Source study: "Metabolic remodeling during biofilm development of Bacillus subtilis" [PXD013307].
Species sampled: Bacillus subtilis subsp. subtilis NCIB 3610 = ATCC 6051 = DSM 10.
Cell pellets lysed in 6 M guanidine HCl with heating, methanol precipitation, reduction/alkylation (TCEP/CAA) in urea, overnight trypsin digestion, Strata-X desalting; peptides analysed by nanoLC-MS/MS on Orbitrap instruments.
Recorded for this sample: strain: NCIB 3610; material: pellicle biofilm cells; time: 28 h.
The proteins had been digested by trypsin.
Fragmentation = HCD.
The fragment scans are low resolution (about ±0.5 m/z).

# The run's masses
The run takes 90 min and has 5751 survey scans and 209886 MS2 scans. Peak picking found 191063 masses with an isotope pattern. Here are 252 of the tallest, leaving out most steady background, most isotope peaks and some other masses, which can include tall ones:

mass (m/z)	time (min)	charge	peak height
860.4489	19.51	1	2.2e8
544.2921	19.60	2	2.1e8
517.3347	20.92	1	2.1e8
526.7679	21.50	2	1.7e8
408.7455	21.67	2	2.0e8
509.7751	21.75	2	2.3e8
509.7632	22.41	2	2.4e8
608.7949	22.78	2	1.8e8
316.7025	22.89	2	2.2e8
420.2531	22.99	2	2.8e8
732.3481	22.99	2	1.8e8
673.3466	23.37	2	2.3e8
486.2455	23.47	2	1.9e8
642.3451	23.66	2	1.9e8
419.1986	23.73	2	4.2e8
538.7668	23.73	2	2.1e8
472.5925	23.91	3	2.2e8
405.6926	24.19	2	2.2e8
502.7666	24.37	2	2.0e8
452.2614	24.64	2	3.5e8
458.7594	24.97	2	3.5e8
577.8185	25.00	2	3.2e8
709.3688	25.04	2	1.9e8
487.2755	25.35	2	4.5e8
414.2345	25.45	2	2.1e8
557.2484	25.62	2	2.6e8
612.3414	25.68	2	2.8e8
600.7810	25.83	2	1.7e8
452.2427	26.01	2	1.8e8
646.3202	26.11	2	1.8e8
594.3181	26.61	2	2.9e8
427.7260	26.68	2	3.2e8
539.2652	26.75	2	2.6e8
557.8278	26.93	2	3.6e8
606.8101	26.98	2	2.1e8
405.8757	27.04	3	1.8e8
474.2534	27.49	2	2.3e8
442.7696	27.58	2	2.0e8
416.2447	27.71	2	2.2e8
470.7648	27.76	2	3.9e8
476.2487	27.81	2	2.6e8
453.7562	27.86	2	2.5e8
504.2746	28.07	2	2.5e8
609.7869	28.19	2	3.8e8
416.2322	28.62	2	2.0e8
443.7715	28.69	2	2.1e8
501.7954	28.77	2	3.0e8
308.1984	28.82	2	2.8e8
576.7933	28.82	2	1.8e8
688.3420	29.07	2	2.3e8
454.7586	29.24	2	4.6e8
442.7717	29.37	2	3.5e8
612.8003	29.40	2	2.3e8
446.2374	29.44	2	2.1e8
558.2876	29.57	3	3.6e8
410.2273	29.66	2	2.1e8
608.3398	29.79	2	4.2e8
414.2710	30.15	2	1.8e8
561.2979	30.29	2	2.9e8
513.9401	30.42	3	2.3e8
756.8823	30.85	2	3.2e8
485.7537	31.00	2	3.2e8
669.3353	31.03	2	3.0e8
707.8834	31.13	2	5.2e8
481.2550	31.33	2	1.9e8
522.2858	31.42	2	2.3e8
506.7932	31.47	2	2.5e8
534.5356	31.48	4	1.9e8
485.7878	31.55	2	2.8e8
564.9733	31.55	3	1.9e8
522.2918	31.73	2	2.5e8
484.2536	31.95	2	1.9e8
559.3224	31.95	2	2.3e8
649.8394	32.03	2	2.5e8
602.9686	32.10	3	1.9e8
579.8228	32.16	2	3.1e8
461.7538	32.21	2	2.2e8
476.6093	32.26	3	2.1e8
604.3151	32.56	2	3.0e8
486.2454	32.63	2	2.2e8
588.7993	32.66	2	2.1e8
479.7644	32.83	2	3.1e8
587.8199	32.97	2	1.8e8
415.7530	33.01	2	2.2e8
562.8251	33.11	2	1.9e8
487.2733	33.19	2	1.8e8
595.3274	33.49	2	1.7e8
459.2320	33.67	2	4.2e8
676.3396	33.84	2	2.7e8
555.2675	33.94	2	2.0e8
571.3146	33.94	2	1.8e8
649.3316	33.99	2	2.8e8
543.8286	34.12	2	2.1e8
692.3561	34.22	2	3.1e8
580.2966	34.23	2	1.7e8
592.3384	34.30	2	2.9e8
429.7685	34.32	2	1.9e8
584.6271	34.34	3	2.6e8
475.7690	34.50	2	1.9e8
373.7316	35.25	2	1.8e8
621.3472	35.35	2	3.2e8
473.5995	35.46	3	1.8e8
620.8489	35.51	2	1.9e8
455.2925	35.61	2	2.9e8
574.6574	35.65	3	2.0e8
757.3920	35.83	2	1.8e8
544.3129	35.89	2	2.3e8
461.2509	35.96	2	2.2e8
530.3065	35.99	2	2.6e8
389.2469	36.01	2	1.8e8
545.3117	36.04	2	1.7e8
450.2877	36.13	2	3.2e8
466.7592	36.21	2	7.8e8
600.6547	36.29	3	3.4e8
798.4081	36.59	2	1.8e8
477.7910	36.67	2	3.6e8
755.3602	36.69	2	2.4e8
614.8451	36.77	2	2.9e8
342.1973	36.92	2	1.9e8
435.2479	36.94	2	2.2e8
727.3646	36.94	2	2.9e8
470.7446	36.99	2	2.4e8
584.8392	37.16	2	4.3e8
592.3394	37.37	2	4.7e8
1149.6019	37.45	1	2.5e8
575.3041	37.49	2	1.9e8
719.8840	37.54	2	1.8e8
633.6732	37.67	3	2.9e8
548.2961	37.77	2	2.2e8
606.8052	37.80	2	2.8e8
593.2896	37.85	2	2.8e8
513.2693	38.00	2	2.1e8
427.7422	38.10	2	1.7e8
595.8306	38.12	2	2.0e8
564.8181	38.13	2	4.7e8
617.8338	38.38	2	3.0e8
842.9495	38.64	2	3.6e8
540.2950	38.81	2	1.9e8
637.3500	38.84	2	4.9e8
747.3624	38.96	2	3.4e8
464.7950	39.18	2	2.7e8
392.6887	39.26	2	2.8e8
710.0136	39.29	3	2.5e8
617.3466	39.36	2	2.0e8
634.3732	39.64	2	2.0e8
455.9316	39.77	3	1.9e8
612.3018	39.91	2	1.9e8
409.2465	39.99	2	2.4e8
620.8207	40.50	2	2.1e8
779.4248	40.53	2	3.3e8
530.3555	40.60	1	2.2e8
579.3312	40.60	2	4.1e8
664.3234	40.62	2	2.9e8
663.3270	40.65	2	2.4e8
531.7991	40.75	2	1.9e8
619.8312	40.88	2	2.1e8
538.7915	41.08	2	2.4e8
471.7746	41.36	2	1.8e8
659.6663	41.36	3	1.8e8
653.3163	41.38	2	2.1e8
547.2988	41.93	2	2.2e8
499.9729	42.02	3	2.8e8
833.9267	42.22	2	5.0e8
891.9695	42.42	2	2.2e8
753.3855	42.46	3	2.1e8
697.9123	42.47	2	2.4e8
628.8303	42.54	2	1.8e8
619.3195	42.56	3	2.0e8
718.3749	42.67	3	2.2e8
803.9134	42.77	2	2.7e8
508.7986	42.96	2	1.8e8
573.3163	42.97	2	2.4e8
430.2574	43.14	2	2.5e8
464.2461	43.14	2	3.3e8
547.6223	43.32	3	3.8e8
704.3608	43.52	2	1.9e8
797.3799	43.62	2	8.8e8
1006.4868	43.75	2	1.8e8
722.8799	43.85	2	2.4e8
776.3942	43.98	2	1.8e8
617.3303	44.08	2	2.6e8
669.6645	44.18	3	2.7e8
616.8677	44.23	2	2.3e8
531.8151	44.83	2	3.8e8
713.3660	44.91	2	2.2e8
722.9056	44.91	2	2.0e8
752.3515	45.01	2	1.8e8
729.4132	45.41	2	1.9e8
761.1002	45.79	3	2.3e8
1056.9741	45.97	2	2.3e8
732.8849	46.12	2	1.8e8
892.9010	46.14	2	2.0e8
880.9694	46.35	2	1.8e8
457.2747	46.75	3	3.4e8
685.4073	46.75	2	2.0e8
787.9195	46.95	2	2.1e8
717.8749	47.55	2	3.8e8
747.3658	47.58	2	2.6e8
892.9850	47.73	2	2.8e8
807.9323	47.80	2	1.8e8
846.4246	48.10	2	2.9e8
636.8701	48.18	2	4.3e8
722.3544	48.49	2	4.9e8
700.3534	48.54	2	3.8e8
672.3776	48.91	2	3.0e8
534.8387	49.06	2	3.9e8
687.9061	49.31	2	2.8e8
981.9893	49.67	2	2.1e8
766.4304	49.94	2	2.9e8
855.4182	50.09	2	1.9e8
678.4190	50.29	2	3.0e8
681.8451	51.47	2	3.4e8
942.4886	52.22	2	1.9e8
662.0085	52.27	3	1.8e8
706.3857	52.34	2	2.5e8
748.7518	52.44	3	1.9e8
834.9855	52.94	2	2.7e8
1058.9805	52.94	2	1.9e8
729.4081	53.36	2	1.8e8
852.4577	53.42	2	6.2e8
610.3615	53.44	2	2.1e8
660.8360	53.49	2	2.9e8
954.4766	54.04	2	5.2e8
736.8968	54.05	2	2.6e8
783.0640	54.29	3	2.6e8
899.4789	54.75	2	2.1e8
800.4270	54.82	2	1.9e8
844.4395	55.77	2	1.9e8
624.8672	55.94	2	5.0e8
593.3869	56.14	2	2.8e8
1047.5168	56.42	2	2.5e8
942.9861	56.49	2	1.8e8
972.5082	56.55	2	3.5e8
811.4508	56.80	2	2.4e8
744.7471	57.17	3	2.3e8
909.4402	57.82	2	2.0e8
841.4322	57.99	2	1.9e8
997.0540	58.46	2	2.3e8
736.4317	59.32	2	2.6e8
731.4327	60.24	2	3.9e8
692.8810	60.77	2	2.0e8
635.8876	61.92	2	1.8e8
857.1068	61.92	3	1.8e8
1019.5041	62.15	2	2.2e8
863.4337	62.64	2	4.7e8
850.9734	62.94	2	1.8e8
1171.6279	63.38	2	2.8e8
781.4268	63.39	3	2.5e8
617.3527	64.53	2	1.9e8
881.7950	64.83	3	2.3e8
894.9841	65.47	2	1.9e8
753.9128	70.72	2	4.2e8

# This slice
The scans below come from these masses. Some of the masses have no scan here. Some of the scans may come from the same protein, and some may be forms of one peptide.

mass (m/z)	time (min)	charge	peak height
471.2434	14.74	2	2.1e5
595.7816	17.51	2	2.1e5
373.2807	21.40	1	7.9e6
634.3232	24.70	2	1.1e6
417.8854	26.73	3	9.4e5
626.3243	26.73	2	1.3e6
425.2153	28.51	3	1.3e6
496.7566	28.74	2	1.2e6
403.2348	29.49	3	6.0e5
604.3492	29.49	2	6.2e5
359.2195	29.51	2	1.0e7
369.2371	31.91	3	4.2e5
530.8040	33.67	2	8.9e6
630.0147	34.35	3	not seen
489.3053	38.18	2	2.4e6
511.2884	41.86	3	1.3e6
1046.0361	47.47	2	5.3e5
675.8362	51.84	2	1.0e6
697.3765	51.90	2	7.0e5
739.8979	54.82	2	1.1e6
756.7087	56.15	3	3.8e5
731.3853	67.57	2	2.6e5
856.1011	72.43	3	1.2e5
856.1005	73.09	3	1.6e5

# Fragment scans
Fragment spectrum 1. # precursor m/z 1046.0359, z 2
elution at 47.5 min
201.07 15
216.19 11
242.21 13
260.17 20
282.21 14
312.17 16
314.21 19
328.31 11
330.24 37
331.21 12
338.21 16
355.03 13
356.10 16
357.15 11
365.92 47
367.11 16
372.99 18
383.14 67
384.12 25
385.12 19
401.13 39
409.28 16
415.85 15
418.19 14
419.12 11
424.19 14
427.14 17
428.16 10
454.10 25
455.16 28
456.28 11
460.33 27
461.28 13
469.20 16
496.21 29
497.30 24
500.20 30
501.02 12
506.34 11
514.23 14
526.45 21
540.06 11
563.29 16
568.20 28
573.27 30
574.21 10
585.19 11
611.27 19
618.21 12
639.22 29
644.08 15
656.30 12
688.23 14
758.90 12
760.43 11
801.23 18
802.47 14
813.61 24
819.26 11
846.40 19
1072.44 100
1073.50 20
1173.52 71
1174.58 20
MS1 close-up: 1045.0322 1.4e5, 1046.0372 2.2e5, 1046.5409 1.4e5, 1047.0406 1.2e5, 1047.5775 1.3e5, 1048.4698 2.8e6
Top hit: GGNTAIAAYVTPESADIEALK (99%)
What each peak is: {"201.07": "a3", "242.21": "y2-18", "260.17": "y2", "312.17": "b4-18", "330.24": "b4", "331.21": "y3", "383.14": "b5-18", "401.13": "b5", "460.33": "y4", "496.21": "b6-18", "514.23": "b6", "568.20": "b7-17", "573.27": "y5", "574.21": "y5 isotope", "585.19": "b7", "639.22": "b8-17", "656.30": "b8", "688.23": "y6", "819.26": "b9", "846.40": "y8", "1072.44": "y10", "1073.50": "y10 isotope", "1173.52": "y11", "1174.58": "y11 isotope"}

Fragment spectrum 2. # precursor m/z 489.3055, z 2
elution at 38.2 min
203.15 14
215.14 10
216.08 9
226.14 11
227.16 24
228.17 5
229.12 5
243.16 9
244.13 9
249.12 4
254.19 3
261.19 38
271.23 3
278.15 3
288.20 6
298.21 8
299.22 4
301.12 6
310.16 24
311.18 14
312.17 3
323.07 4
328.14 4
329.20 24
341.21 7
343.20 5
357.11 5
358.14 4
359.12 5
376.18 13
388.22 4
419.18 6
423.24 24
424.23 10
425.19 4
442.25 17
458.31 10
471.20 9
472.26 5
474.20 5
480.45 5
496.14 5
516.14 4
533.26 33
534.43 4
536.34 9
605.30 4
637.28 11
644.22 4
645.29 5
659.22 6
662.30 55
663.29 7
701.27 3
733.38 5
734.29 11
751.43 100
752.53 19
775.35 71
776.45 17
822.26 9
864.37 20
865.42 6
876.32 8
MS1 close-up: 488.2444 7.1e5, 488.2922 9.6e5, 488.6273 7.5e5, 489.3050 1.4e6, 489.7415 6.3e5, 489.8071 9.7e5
Top hit: LINTILYK (99%)
What each peak is: {"227.16": "b2", "310.16": "y2", "341.21": "b3", "376.18": "y6^2", "423.24": "y3", "442.25": "b4", "536.34": "y4", "637.28": "y5", "733.38": "y6-18", "751.43": "y6", "752.53": "y6 isotope", "864.37": "y7", "865.42": "y7 isotope"}

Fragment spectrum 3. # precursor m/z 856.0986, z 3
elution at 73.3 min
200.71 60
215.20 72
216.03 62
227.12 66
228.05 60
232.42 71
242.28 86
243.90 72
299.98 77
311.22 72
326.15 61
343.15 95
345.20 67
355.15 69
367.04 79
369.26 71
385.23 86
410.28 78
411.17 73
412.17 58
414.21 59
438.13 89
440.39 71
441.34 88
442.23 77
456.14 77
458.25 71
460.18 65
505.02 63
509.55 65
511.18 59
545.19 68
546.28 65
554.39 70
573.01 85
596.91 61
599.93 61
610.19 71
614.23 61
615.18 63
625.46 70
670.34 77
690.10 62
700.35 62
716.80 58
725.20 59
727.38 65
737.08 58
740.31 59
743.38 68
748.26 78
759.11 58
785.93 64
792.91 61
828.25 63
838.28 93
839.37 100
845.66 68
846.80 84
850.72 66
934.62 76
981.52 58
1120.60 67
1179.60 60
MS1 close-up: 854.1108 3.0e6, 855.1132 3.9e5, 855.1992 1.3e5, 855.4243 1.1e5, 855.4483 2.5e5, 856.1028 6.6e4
Top hit: NLALPLDSEAMANLTYTSGTTGTPK (90%)
What each peak is: {"345.20": "y3", "614.23": "y12^2 or b12^2", "727.38": "b14^2", "748.26": "y8"}

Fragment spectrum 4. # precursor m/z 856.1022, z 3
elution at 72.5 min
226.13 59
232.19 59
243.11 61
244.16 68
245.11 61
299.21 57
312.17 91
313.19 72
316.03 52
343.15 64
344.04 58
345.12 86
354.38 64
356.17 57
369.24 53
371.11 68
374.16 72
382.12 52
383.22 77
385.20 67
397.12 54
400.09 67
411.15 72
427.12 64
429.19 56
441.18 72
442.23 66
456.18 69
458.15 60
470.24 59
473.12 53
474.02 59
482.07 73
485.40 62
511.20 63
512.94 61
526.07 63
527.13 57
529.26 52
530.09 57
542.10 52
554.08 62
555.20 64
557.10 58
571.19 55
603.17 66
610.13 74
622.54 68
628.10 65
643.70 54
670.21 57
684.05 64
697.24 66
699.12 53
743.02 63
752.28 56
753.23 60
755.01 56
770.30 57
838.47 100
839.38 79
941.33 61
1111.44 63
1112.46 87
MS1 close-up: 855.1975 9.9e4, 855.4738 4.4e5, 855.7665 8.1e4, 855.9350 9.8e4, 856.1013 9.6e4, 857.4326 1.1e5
Top hit: NLALPLDSEAMANLTYTSGTTGTPK (60%)
What each peak is: {"244.16": "y2", "299.21": "b3", "345.12": "y3", "1111.44": "b22^2"}

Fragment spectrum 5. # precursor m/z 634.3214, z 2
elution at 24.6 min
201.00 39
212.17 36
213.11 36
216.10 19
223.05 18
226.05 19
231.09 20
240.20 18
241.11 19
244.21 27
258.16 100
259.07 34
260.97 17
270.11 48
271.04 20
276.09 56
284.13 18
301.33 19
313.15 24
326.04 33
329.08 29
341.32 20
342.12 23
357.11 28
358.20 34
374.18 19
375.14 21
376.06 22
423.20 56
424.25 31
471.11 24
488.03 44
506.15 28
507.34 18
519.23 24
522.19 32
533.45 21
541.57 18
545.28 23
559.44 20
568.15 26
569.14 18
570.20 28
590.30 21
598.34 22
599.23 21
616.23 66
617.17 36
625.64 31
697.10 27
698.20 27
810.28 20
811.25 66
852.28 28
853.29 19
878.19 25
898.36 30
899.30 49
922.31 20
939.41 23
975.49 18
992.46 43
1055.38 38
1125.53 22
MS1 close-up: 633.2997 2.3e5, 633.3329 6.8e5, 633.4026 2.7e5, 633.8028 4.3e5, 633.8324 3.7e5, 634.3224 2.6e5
Top hit: M[Oxidation]KNDQIVFEK (99%)
What each peak is: {"276.09": "y2 or b2", "423.20": "y3", "522.19": "y4", "616.23": "b5-17", "625.64": "p-18^2", "975.49": "y8-17 or b8-17", "992.46": "y8"}

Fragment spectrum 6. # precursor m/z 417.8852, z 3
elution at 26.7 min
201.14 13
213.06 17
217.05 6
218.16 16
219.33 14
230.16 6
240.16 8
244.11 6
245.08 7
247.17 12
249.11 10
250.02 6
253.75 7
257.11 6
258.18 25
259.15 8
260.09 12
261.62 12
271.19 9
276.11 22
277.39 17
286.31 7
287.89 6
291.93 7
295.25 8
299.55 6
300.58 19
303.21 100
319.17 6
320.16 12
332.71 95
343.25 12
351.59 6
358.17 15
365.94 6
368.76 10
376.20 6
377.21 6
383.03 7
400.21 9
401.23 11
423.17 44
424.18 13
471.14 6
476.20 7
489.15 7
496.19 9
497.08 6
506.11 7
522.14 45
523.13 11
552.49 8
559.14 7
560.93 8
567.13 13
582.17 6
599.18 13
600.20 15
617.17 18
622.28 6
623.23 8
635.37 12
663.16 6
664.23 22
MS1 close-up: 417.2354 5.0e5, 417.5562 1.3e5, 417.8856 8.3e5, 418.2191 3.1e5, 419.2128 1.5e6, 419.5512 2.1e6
Top hit: MKNDQIVFEK (99%)
What each peak is: {"260.09": "b2", "261.62": "y4^2", "276.11": "y2", "423.17": "y3", "424.18": "y3 isotope", "471.14": "b4-18", "489.15": "b4", "522.14": "y4", "523.13": "y4 isotope", "560.93": "y9^2", "599.18": "b5-18", "617.17": "b5", "635.37": "y5"}

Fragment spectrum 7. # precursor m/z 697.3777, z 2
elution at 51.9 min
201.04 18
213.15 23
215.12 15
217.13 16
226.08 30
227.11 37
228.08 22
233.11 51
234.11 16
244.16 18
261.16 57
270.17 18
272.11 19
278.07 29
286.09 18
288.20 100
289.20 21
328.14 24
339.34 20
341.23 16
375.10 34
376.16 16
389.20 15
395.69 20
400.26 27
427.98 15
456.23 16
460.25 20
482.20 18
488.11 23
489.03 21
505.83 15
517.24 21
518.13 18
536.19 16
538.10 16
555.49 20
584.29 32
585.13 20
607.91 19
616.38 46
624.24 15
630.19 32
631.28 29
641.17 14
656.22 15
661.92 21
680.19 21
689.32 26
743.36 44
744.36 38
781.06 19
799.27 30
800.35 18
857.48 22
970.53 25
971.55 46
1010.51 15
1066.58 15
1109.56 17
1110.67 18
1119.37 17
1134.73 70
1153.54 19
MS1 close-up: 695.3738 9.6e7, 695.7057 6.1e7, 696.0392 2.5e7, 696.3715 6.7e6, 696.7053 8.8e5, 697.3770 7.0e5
Top hit: YPYNLLINDLR (99%)
What each peak is: {"233.11": "a2", "261.16": "b2", "270.17": "y2-18", "288.20": "y2", "517.24": "y4", "538.10": "b4", "630.19": "y5", "743.36": "y6", "970.53": "y8"}

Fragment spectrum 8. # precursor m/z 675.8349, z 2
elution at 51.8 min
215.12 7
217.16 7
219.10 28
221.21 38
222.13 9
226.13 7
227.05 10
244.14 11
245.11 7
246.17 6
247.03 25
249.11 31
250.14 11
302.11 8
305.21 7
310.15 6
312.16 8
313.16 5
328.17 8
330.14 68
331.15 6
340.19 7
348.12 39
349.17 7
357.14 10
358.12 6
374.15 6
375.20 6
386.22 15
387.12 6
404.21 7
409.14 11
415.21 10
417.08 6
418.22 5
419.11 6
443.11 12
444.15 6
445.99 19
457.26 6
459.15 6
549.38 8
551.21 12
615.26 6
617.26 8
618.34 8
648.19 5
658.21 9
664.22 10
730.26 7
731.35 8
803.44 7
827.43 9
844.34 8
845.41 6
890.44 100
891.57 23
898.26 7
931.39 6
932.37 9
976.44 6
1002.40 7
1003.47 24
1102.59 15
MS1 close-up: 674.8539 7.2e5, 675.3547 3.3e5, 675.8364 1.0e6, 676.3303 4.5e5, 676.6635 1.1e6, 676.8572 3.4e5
Top hit: DMTIPELFQEK (99%)
What each peak is: {"219.10": "a2", "247.03": "b2", "330.14": "b3-18", "348.12": "b3", "386.22": "y3-18", "404.21": "y3", "443.11": "b4-18", "445.99": "y7^2", "551.21": "y4", "618.34": "y10^2", "664.22": "y5", "890.44": "y7", "891.57": "y7 isotope", "1003.47": "y8"}

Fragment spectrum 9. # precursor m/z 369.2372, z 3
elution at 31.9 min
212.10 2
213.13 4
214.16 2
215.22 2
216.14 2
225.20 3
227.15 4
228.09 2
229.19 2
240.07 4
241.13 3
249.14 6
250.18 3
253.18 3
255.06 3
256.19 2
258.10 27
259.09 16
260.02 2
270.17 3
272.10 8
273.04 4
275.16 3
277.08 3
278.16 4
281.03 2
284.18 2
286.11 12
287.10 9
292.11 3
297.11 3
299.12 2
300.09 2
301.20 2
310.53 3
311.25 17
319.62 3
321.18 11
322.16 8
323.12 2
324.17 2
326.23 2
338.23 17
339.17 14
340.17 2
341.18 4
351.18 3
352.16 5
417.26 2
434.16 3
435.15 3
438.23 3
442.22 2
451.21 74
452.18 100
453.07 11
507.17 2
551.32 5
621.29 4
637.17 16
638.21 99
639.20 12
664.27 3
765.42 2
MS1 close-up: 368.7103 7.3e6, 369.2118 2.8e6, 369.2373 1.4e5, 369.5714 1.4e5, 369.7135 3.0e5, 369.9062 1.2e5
Relative to scan 2, this peptide measures about 128.09 Da heavier. Recurring here: that scan's b2, b3 and b4. Shifted by that mass: that scan's y2 to 438.23 (y3 here), y3 to 551.32 (y4 here), y4 to 664.27 (y5 here), y5 to 765.42 (y6 here).
Top hit: LINTILYKK (90%)
What each peak is: {"227.15": "b2", "258.10": "y2-17", "275.16": "y2", "341.18": "b3", "438.23": "y3", "442.22": "b4", "551.32": "y4", "664.27": "y5", "765.42": "y6"}

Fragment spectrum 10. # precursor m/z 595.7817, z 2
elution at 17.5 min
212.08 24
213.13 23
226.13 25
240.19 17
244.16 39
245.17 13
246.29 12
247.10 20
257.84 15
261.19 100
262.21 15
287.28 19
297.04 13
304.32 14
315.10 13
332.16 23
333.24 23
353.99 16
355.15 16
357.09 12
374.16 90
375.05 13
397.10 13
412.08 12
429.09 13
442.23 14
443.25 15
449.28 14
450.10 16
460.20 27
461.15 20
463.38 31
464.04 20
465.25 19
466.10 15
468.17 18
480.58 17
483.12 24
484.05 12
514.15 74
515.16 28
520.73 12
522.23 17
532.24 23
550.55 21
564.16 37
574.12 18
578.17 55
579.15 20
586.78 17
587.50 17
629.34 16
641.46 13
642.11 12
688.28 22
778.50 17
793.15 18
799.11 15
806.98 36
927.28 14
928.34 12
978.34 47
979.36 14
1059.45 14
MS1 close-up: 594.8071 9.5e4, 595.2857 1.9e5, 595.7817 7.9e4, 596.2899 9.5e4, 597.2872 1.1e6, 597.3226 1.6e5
Top hit: MDQQNIQAN[Deamidated]K (40%); MDQQNIQ[Deamidated]ANK (20%); MDQQN[Deamidated]IQANK (20%)
The site of the modification is ambiguous.
What each peak is (top candidate): {"244.16": "y2-18", "247.10": "b2", "315.10": "y3-18", "357.09": "b3-18", "443.25": "y4-18", "574.12": "y5", "586.78": "p-18^2", "688.28": "y6", "1059.45": "y9"}

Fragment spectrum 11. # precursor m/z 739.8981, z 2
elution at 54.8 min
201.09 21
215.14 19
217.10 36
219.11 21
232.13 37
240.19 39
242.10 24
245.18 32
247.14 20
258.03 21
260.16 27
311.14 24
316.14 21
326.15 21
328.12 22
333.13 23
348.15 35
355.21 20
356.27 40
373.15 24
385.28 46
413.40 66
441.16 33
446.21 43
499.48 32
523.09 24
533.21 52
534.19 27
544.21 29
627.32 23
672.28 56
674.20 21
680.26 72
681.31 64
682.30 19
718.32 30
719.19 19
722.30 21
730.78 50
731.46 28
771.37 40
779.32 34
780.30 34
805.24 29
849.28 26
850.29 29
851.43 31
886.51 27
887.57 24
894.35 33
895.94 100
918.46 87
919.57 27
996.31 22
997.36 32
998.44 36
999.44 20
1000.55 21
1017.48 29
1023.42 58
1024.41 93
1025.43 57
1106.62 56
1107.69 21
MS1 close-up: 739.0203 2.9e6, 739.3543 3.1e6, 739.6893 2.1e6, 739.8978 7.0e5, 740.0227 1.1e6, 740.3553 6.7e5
Top hit: QMLGMFVSTVPLR (99%)
What each peak is: {"232.13": "a2", "242.10": "b2-18", "260.16": "b2", "355.21": "b3-18", "373.15": "b3", "385.28": "y3", "533.21": "a5", "544.21": "b5-17", "672.28": "y6", "730.78": "p-18^2", "771.37": "y7", "894.35": "b8", "918.46": "y8", "919.57": "y8 isotope", "1106.62": "y10", "1107.69": "y10 isotope"}

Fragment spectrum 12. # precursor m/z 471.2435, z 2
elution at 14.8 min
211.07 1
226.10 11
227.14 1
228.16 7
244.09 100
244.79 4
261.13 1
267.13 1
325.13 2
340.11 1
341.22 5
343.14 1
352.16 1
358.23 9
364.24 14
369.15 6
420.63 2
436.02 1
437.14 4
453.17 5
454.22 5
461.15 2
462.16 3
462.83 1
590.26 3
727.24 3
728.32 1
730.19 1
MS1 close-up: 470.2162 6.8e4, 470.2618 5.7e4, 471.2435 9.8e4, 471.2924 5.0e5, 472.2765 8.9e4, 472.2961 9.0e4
Top hit: TLHEQSAR (90%)
What each peak is: {"228.16": "y2-18", "364.24": "y6^2", "453.17": "a4", "462.16": "p-18^2", "590.26": "y5", "727.24": "y6", "728.32": "y6 isotope"}

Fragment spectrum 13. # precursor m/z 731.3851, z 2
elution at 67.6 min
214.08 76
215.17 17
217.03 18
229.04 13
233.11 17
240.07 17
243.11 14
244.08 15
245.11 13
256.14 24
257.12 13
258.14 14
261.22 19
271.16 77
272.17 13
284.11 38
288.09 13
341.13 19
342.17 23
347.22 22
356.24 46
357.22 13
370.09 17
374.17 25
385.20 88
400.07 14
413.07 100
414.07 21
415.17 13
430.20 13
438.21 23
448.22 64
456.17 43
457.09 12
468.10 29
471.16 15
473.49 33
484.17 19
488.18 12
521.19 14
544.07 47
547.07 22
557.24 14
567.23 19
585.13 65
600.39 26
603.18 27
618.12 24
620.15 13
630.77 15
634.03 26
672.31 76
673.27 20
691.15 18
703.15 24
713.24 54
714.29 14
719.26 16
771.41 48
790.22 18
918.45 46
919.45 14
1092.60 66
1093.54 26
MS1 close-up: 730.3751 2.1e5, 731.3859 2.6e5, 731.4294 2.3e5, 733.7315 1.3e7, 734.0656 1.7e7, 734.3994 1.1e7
Against scan 11, the neutral mass is about 17.03 Da lighter. The peaks in common include scan 11's y3, y6, y7 and y8. Shifted by that mass: that scan's b2 to 243.11, b3 to 356.24.
Top hit: [Gln->pyro-Glu]-QMLGMFVSTVPLR (99%)
What each peak is: {"243.11": "b2", "288.09": "y2", "356.24": "b3", "357.22": "b3 isotope", "385.20": "y3", "413.07": "b4", "414.07": "b4 isotope", "484.17": "y4", "544.07": "b5", "567.23": "y5-18", "585.13": "y5", "672.31": "y6", "673.27": "y6 isotope", "691.15": "b6", "771.41": "y7", "790.22": "b7", "918.45": "y8", "919.45": "y8 isotope"}

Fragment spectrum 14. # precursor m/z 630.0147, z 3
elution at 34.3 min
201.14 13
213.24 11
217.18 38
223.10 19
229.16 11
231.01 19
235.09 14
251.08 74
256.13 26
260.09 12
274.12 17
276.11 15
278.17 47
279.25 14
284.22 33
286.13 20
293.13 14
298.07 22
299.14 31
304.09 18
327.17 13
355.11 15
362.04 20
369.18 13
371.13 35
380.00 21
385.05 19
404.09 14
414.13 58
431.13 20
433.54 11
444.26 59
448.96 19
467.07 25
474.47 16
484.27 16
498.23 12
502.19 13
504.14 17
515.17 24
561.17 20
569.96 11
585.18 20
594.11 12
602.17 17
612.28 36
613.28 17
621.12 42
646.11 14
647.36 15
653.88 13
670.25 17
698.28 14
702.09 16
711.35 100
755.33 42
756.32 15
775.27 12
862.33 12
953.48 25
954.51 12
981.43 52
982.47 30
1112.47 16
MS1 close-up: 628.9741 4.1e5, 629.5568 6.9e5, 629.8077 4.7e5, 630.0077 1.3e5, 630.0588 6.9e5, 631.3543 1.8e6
Top hit: none found

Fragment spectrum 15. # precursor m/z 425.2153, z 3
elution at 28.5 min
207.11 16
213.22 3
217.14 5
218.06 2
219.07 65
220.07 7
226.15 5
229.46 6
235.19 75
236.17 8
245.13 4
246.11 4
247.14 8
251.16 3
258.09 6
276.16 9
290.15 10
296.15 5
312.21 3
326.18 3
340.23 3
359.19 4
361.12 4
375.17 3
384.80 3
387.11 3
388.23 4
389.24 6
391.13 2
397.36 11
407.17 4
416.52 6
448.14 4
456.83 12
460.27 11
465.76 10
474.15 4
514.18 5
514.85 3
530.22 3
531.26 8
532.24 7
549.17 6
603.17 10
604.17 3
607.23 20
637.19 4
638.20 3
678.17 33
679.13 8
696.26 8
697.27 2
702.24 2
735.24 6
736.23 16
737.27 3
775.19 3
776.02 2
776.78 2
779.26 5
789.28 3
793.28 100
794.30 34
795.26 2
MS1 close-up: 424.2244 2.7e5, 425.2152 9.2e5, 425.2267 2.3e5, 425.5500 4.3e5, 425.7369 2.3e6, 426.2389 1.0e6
Top hit: FVPHPFTSGER (99%)
What each peak is: {"219.07": "a2", "247.14": "b2", "290.15": "b5^2", "361.12": "y3", "397.36": "y7^2", "456.83": "y8-18^2 or b8^2", "465.76": "y8^2", "549.17": "y5", "696.26": "y6", "697.27": "y6 isotope", "793.28": "y7", "794.30": "y7 isotope"}

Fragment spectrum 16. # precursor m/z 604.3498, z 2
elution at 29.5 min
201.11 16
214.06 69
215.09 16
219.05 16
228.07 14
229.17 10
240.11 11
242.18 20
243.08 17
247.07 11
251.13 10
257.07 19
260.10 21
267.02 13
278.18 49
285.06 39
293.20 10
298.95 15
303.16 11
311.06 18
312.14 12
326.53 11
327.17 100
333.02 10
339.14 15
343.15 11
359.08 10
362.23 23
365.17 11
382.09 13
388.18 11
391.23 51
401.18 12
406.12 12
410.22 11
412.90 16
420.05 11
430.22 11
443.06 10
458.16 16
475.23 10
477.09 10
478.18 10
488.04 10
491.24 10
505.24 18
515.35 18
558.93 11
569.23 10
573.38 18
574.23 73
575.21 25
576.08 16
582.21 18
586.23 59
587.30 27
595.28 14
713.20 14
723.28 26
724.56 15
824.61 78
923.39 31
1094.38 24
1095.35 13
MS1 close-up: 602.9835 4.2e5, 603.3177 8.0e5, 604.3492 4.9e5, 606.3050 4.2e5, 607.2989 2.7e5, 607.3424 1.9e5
Top hit: GNIVTHANILR (99%)
What each peak is: {"257.07": "a3", "267.02": "b3-18", "285.06": "b3", "362.23": "y6^2", "401.18": "y3", "412.90": "y7^2", "515.35": "y4", "569.23": "y5-17", "586.23": "y5", "587.30": "y5 isotope", "595.28": "p-18^2", "723.28": "y6", "824.61": "y7", "923.39": "y8"}

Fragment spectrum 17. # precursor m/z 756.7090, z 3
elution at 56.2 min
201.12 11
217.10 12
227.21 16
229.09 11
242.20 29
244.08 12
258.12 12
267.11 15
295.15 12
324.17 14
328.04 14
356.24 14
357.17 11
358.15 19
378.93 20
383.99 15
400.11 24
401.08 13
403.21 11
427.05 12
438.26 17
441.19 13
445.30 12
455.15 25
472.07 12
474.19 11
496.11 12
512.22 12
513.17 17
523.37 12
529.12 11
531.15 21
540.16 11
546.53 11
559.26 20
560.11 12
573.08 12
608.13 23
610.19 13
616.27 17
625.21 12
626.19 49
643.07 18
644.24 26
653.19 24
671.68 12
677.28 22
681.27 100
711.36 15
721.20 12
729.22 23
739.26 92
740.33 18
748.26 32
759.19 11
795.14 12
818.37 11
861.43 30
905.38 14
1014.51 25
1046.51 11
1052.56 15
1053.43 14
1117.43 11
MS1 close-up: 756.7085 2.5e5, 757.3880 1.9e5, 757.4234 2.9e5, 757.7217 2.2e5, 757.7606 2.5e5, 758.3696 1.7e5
Top hit: DTSRNPLFDAVFSMQNANIK (90%)
What each peak is: {"217.10": "b2", "242.20": "y2-18", "356.24": "y3-18", "445.30": "y4", "559.26": "y5 or b10^2", "818.37": "y7", "905.38": "y8", "1046.51": "b9", "1052.56": "y9", "1117.43": "b10"}

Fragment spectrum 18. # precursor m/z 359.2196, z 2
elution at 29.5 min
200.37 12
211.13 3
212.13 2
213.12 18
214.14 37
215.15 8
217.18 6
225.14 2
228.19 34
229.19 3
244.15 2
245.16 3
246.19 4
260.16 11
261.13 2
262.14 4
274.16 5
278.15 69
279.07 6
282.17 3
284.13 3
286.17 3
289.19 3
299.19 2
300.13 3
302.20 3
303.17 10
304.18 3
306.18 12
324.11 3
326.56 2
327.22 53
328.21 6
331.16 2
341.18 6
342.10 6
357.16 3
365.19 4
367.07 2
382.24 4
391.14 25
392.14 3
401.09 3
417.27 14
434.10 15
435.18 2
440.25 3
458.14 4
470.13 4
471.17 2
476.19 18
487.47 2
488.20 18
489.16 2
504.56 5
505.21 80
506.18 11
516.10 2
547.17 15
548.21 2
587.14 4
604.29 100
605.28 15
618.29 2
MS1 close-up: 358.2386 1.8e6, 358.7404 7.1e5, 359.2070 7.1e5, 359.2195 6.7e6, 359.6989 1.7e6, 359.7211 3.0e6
Top hit: no confident match

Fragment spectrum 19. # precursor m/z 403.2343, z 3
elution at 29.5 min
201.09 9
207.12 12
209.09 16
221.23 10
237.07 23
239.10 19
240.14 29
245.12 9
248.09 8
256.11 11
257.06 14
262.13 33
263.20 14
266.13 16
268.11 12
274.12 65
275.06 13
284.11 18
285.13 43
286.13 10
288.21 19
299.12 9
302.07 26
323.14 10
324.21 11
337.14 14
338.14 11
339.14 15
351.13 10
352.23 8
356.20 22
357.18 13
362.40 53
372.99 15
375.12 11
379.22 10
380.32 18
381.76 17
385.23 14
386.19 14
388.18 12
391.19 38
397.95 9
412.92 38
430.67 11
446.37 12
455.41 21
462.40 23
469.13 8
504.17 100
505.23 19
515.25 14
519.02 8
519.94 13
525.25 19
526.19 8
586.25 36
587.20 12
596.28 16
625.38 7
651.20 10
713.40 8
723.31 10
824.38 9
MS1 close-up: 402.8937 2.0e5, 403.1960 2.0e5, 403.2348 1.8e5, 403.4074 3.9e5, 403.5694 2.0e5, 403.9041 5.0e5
The same neutral mass as scan 16, at another charge and at about the same time. Shared peaks include scan 16's b3, y4, y5, y6, y6^2, y7 and y7^2.
Top hit: GNIVTHANILR (99%)
What each peak is: {"257.06": "a3", "268.11": "b3-17", "285.13": "b3", "288.21": "y2", "362.40": "y6^2", "412.92": "y7^2", "462.40": "y8^2", "515.25": "y4", "519.02": "y9^2", "586.25": "y5", "587.20": "y5 isotope", "723.31": "y6", "824.38": "y7"}

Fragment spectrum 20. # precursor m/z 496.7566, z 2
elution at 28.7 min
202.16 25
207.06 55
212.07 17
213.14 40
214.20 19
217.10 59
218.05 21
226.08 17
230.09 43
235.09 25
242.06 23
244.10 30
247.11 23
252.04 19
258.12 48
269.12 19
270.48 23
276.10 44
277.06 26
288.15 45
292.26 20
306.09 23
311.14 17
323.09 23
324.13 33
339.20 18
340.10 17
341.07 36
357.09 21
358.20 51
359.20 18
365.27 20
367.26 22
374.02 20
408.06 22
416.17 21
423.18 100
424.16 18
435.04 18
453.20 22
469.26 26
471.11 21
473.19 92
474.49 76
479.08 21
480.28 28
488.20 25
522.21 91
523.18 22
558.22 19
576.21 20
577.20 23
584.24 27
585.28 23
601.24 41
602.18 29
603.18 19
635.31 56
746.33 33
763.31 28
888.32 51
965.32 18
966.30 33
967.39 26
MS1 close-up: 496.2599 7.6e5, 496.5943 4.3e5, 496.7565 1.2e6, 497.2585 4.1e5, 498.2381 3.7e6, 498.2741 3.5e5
Compared with scan 6, this peptide measures about 259.14 Da lighter. Shared peaks include scan 6's y2, y3, y4 and y5. Shifted by that mass: scan 6's b4 to 230.09 (b2 here), b5 to 358.20 (b3 here).
Top hit: NDQIVFEK (99%)
What each peak is: {"212.07": "b2-18", "230.09": "b2", "276.10": "y2", "341.07": "b3-17", "358.20": "b3", "359.20": "b3 isotope", "423.18": "y3", "424.16": "y3 isotope", "453.20": "b4-18", "471.11": "b4", "522.21": "y4", "523.18": "y4 isotope", "635.31": "y5", "763.31": "y6"}

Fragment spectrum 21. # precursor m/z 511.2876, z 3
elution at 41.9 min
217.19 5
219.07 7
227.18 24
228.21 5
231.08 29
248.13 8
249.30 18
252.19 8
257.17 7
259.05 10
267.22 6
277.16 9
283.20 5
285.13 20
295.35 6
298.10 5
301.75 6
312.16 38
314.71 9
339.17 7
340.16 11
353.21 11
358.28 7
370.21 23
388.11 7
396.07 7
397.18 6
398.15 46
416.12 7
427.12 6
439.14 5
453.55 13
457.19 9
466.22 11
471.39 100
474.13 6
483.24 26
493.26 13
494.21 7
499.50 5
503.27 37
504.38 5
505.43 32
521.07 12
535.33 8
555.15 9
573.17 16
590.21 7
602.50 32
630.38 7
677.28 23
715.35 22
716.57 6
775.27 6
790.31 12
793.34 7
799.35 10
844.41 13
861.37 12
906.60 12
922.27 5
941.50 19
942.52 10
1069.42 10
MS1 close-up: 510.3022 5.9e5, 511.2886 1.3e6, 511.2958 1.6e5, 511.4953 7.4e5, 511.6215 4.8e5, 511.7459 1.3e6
Top hit: QFESVPELVSLKR (99%)
What each peak is: {"248.13": "a2", "252.19": "y4^2", "259.05": "b2-17", "285.13": "y2-18", "301.75": "y5^2", "314.71": "y8^3", "358.28": "y6^2", "388.11": "b3-17", "398.15": "y3-18", "416.12": "y3", "466.22": "b8^2", "471.39": "y8^2", "474.13": "b4-18", "503.27": "y4", "504.38": "y4 isotope", "505.43": "p-18^3", "521.07": "y9^2", "573.17": "b5-18", "602.50": "y5", "715.35": "y6", "799.35": "b7-18", "844.41": "y7", "941.50": "y8", "942.52": "y8 isotope"}

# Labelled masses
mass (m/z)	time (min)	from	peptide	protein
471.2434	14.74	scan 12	TLHEQSAR	srfAA
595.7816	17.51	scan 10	MDQQNIQAN[Deamidated]K (only a guess)	ybfF, if the peptide is right
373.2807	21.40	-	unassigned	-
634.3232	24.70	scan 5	M[Oxidation]KNDQIVFEK	ybfF
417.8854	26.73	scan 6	MKNDQIVFEK	ybfF
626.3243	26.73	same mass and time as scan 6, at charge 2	MKNDQIVFEK	ybfF
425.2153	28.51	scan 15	FVPHPFTSGER	srfAA
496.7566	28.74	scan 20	NDQIVFEK	ybfF
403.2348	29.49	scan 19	GNIVTHANILR	srfAA
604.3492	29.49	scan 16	GNIVTHANILR	srfAA
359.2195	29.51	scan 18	unassigned	-
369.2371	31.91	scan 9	LINTILYKK	ybfF
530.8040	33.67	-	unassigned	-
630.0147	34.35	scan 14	unassigned	-
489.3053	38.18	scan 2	LINTILYK	ybfF
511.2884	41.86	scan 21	QFESVPELVSLKR	srfAA
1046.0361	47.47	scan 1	GGNTAIAAYVTPESADIEALK	srfAA
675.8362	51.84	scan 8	DMTIPELFQEK	srfAA
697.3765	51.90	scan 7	YPYNLLINDLR	srfAA
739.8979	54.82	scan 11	QMLGMFVSTVPLR	srfAA
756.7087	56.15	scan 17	DTSRNPLFDAVFSMQNANIK	srfAA
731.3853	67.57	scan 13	[Gln->pyro-Glu]-QMLGMFVSTVPLR	srfAA
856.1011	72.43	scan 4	NLALPLDSEAMANLTYTSGTTGTPK (uncertain)	a variant or close relative of srfAA, if the peptide is right
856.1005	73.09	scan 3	NLALPLDSEAMANLTYTSGTTGTPK	a variant or close relative of srfAA

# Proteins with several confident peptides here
- Scans 1, 3, 7, 8, 11, 12, 13, 15, 16, 17, 19 and 21: 10 peptides of Surfactin synthase subunit 1 (srfAA, P27206) or of its close relatives. Scan 4 may belong here too.
- Scans 2, 5, 6, 9 and 20: 4 peptides of Uncharacterized protein YbfF (ybfF, O31446). These scans cover residues 1-10 and 135-143 of its 303 residues. Scan 10 may belong here too.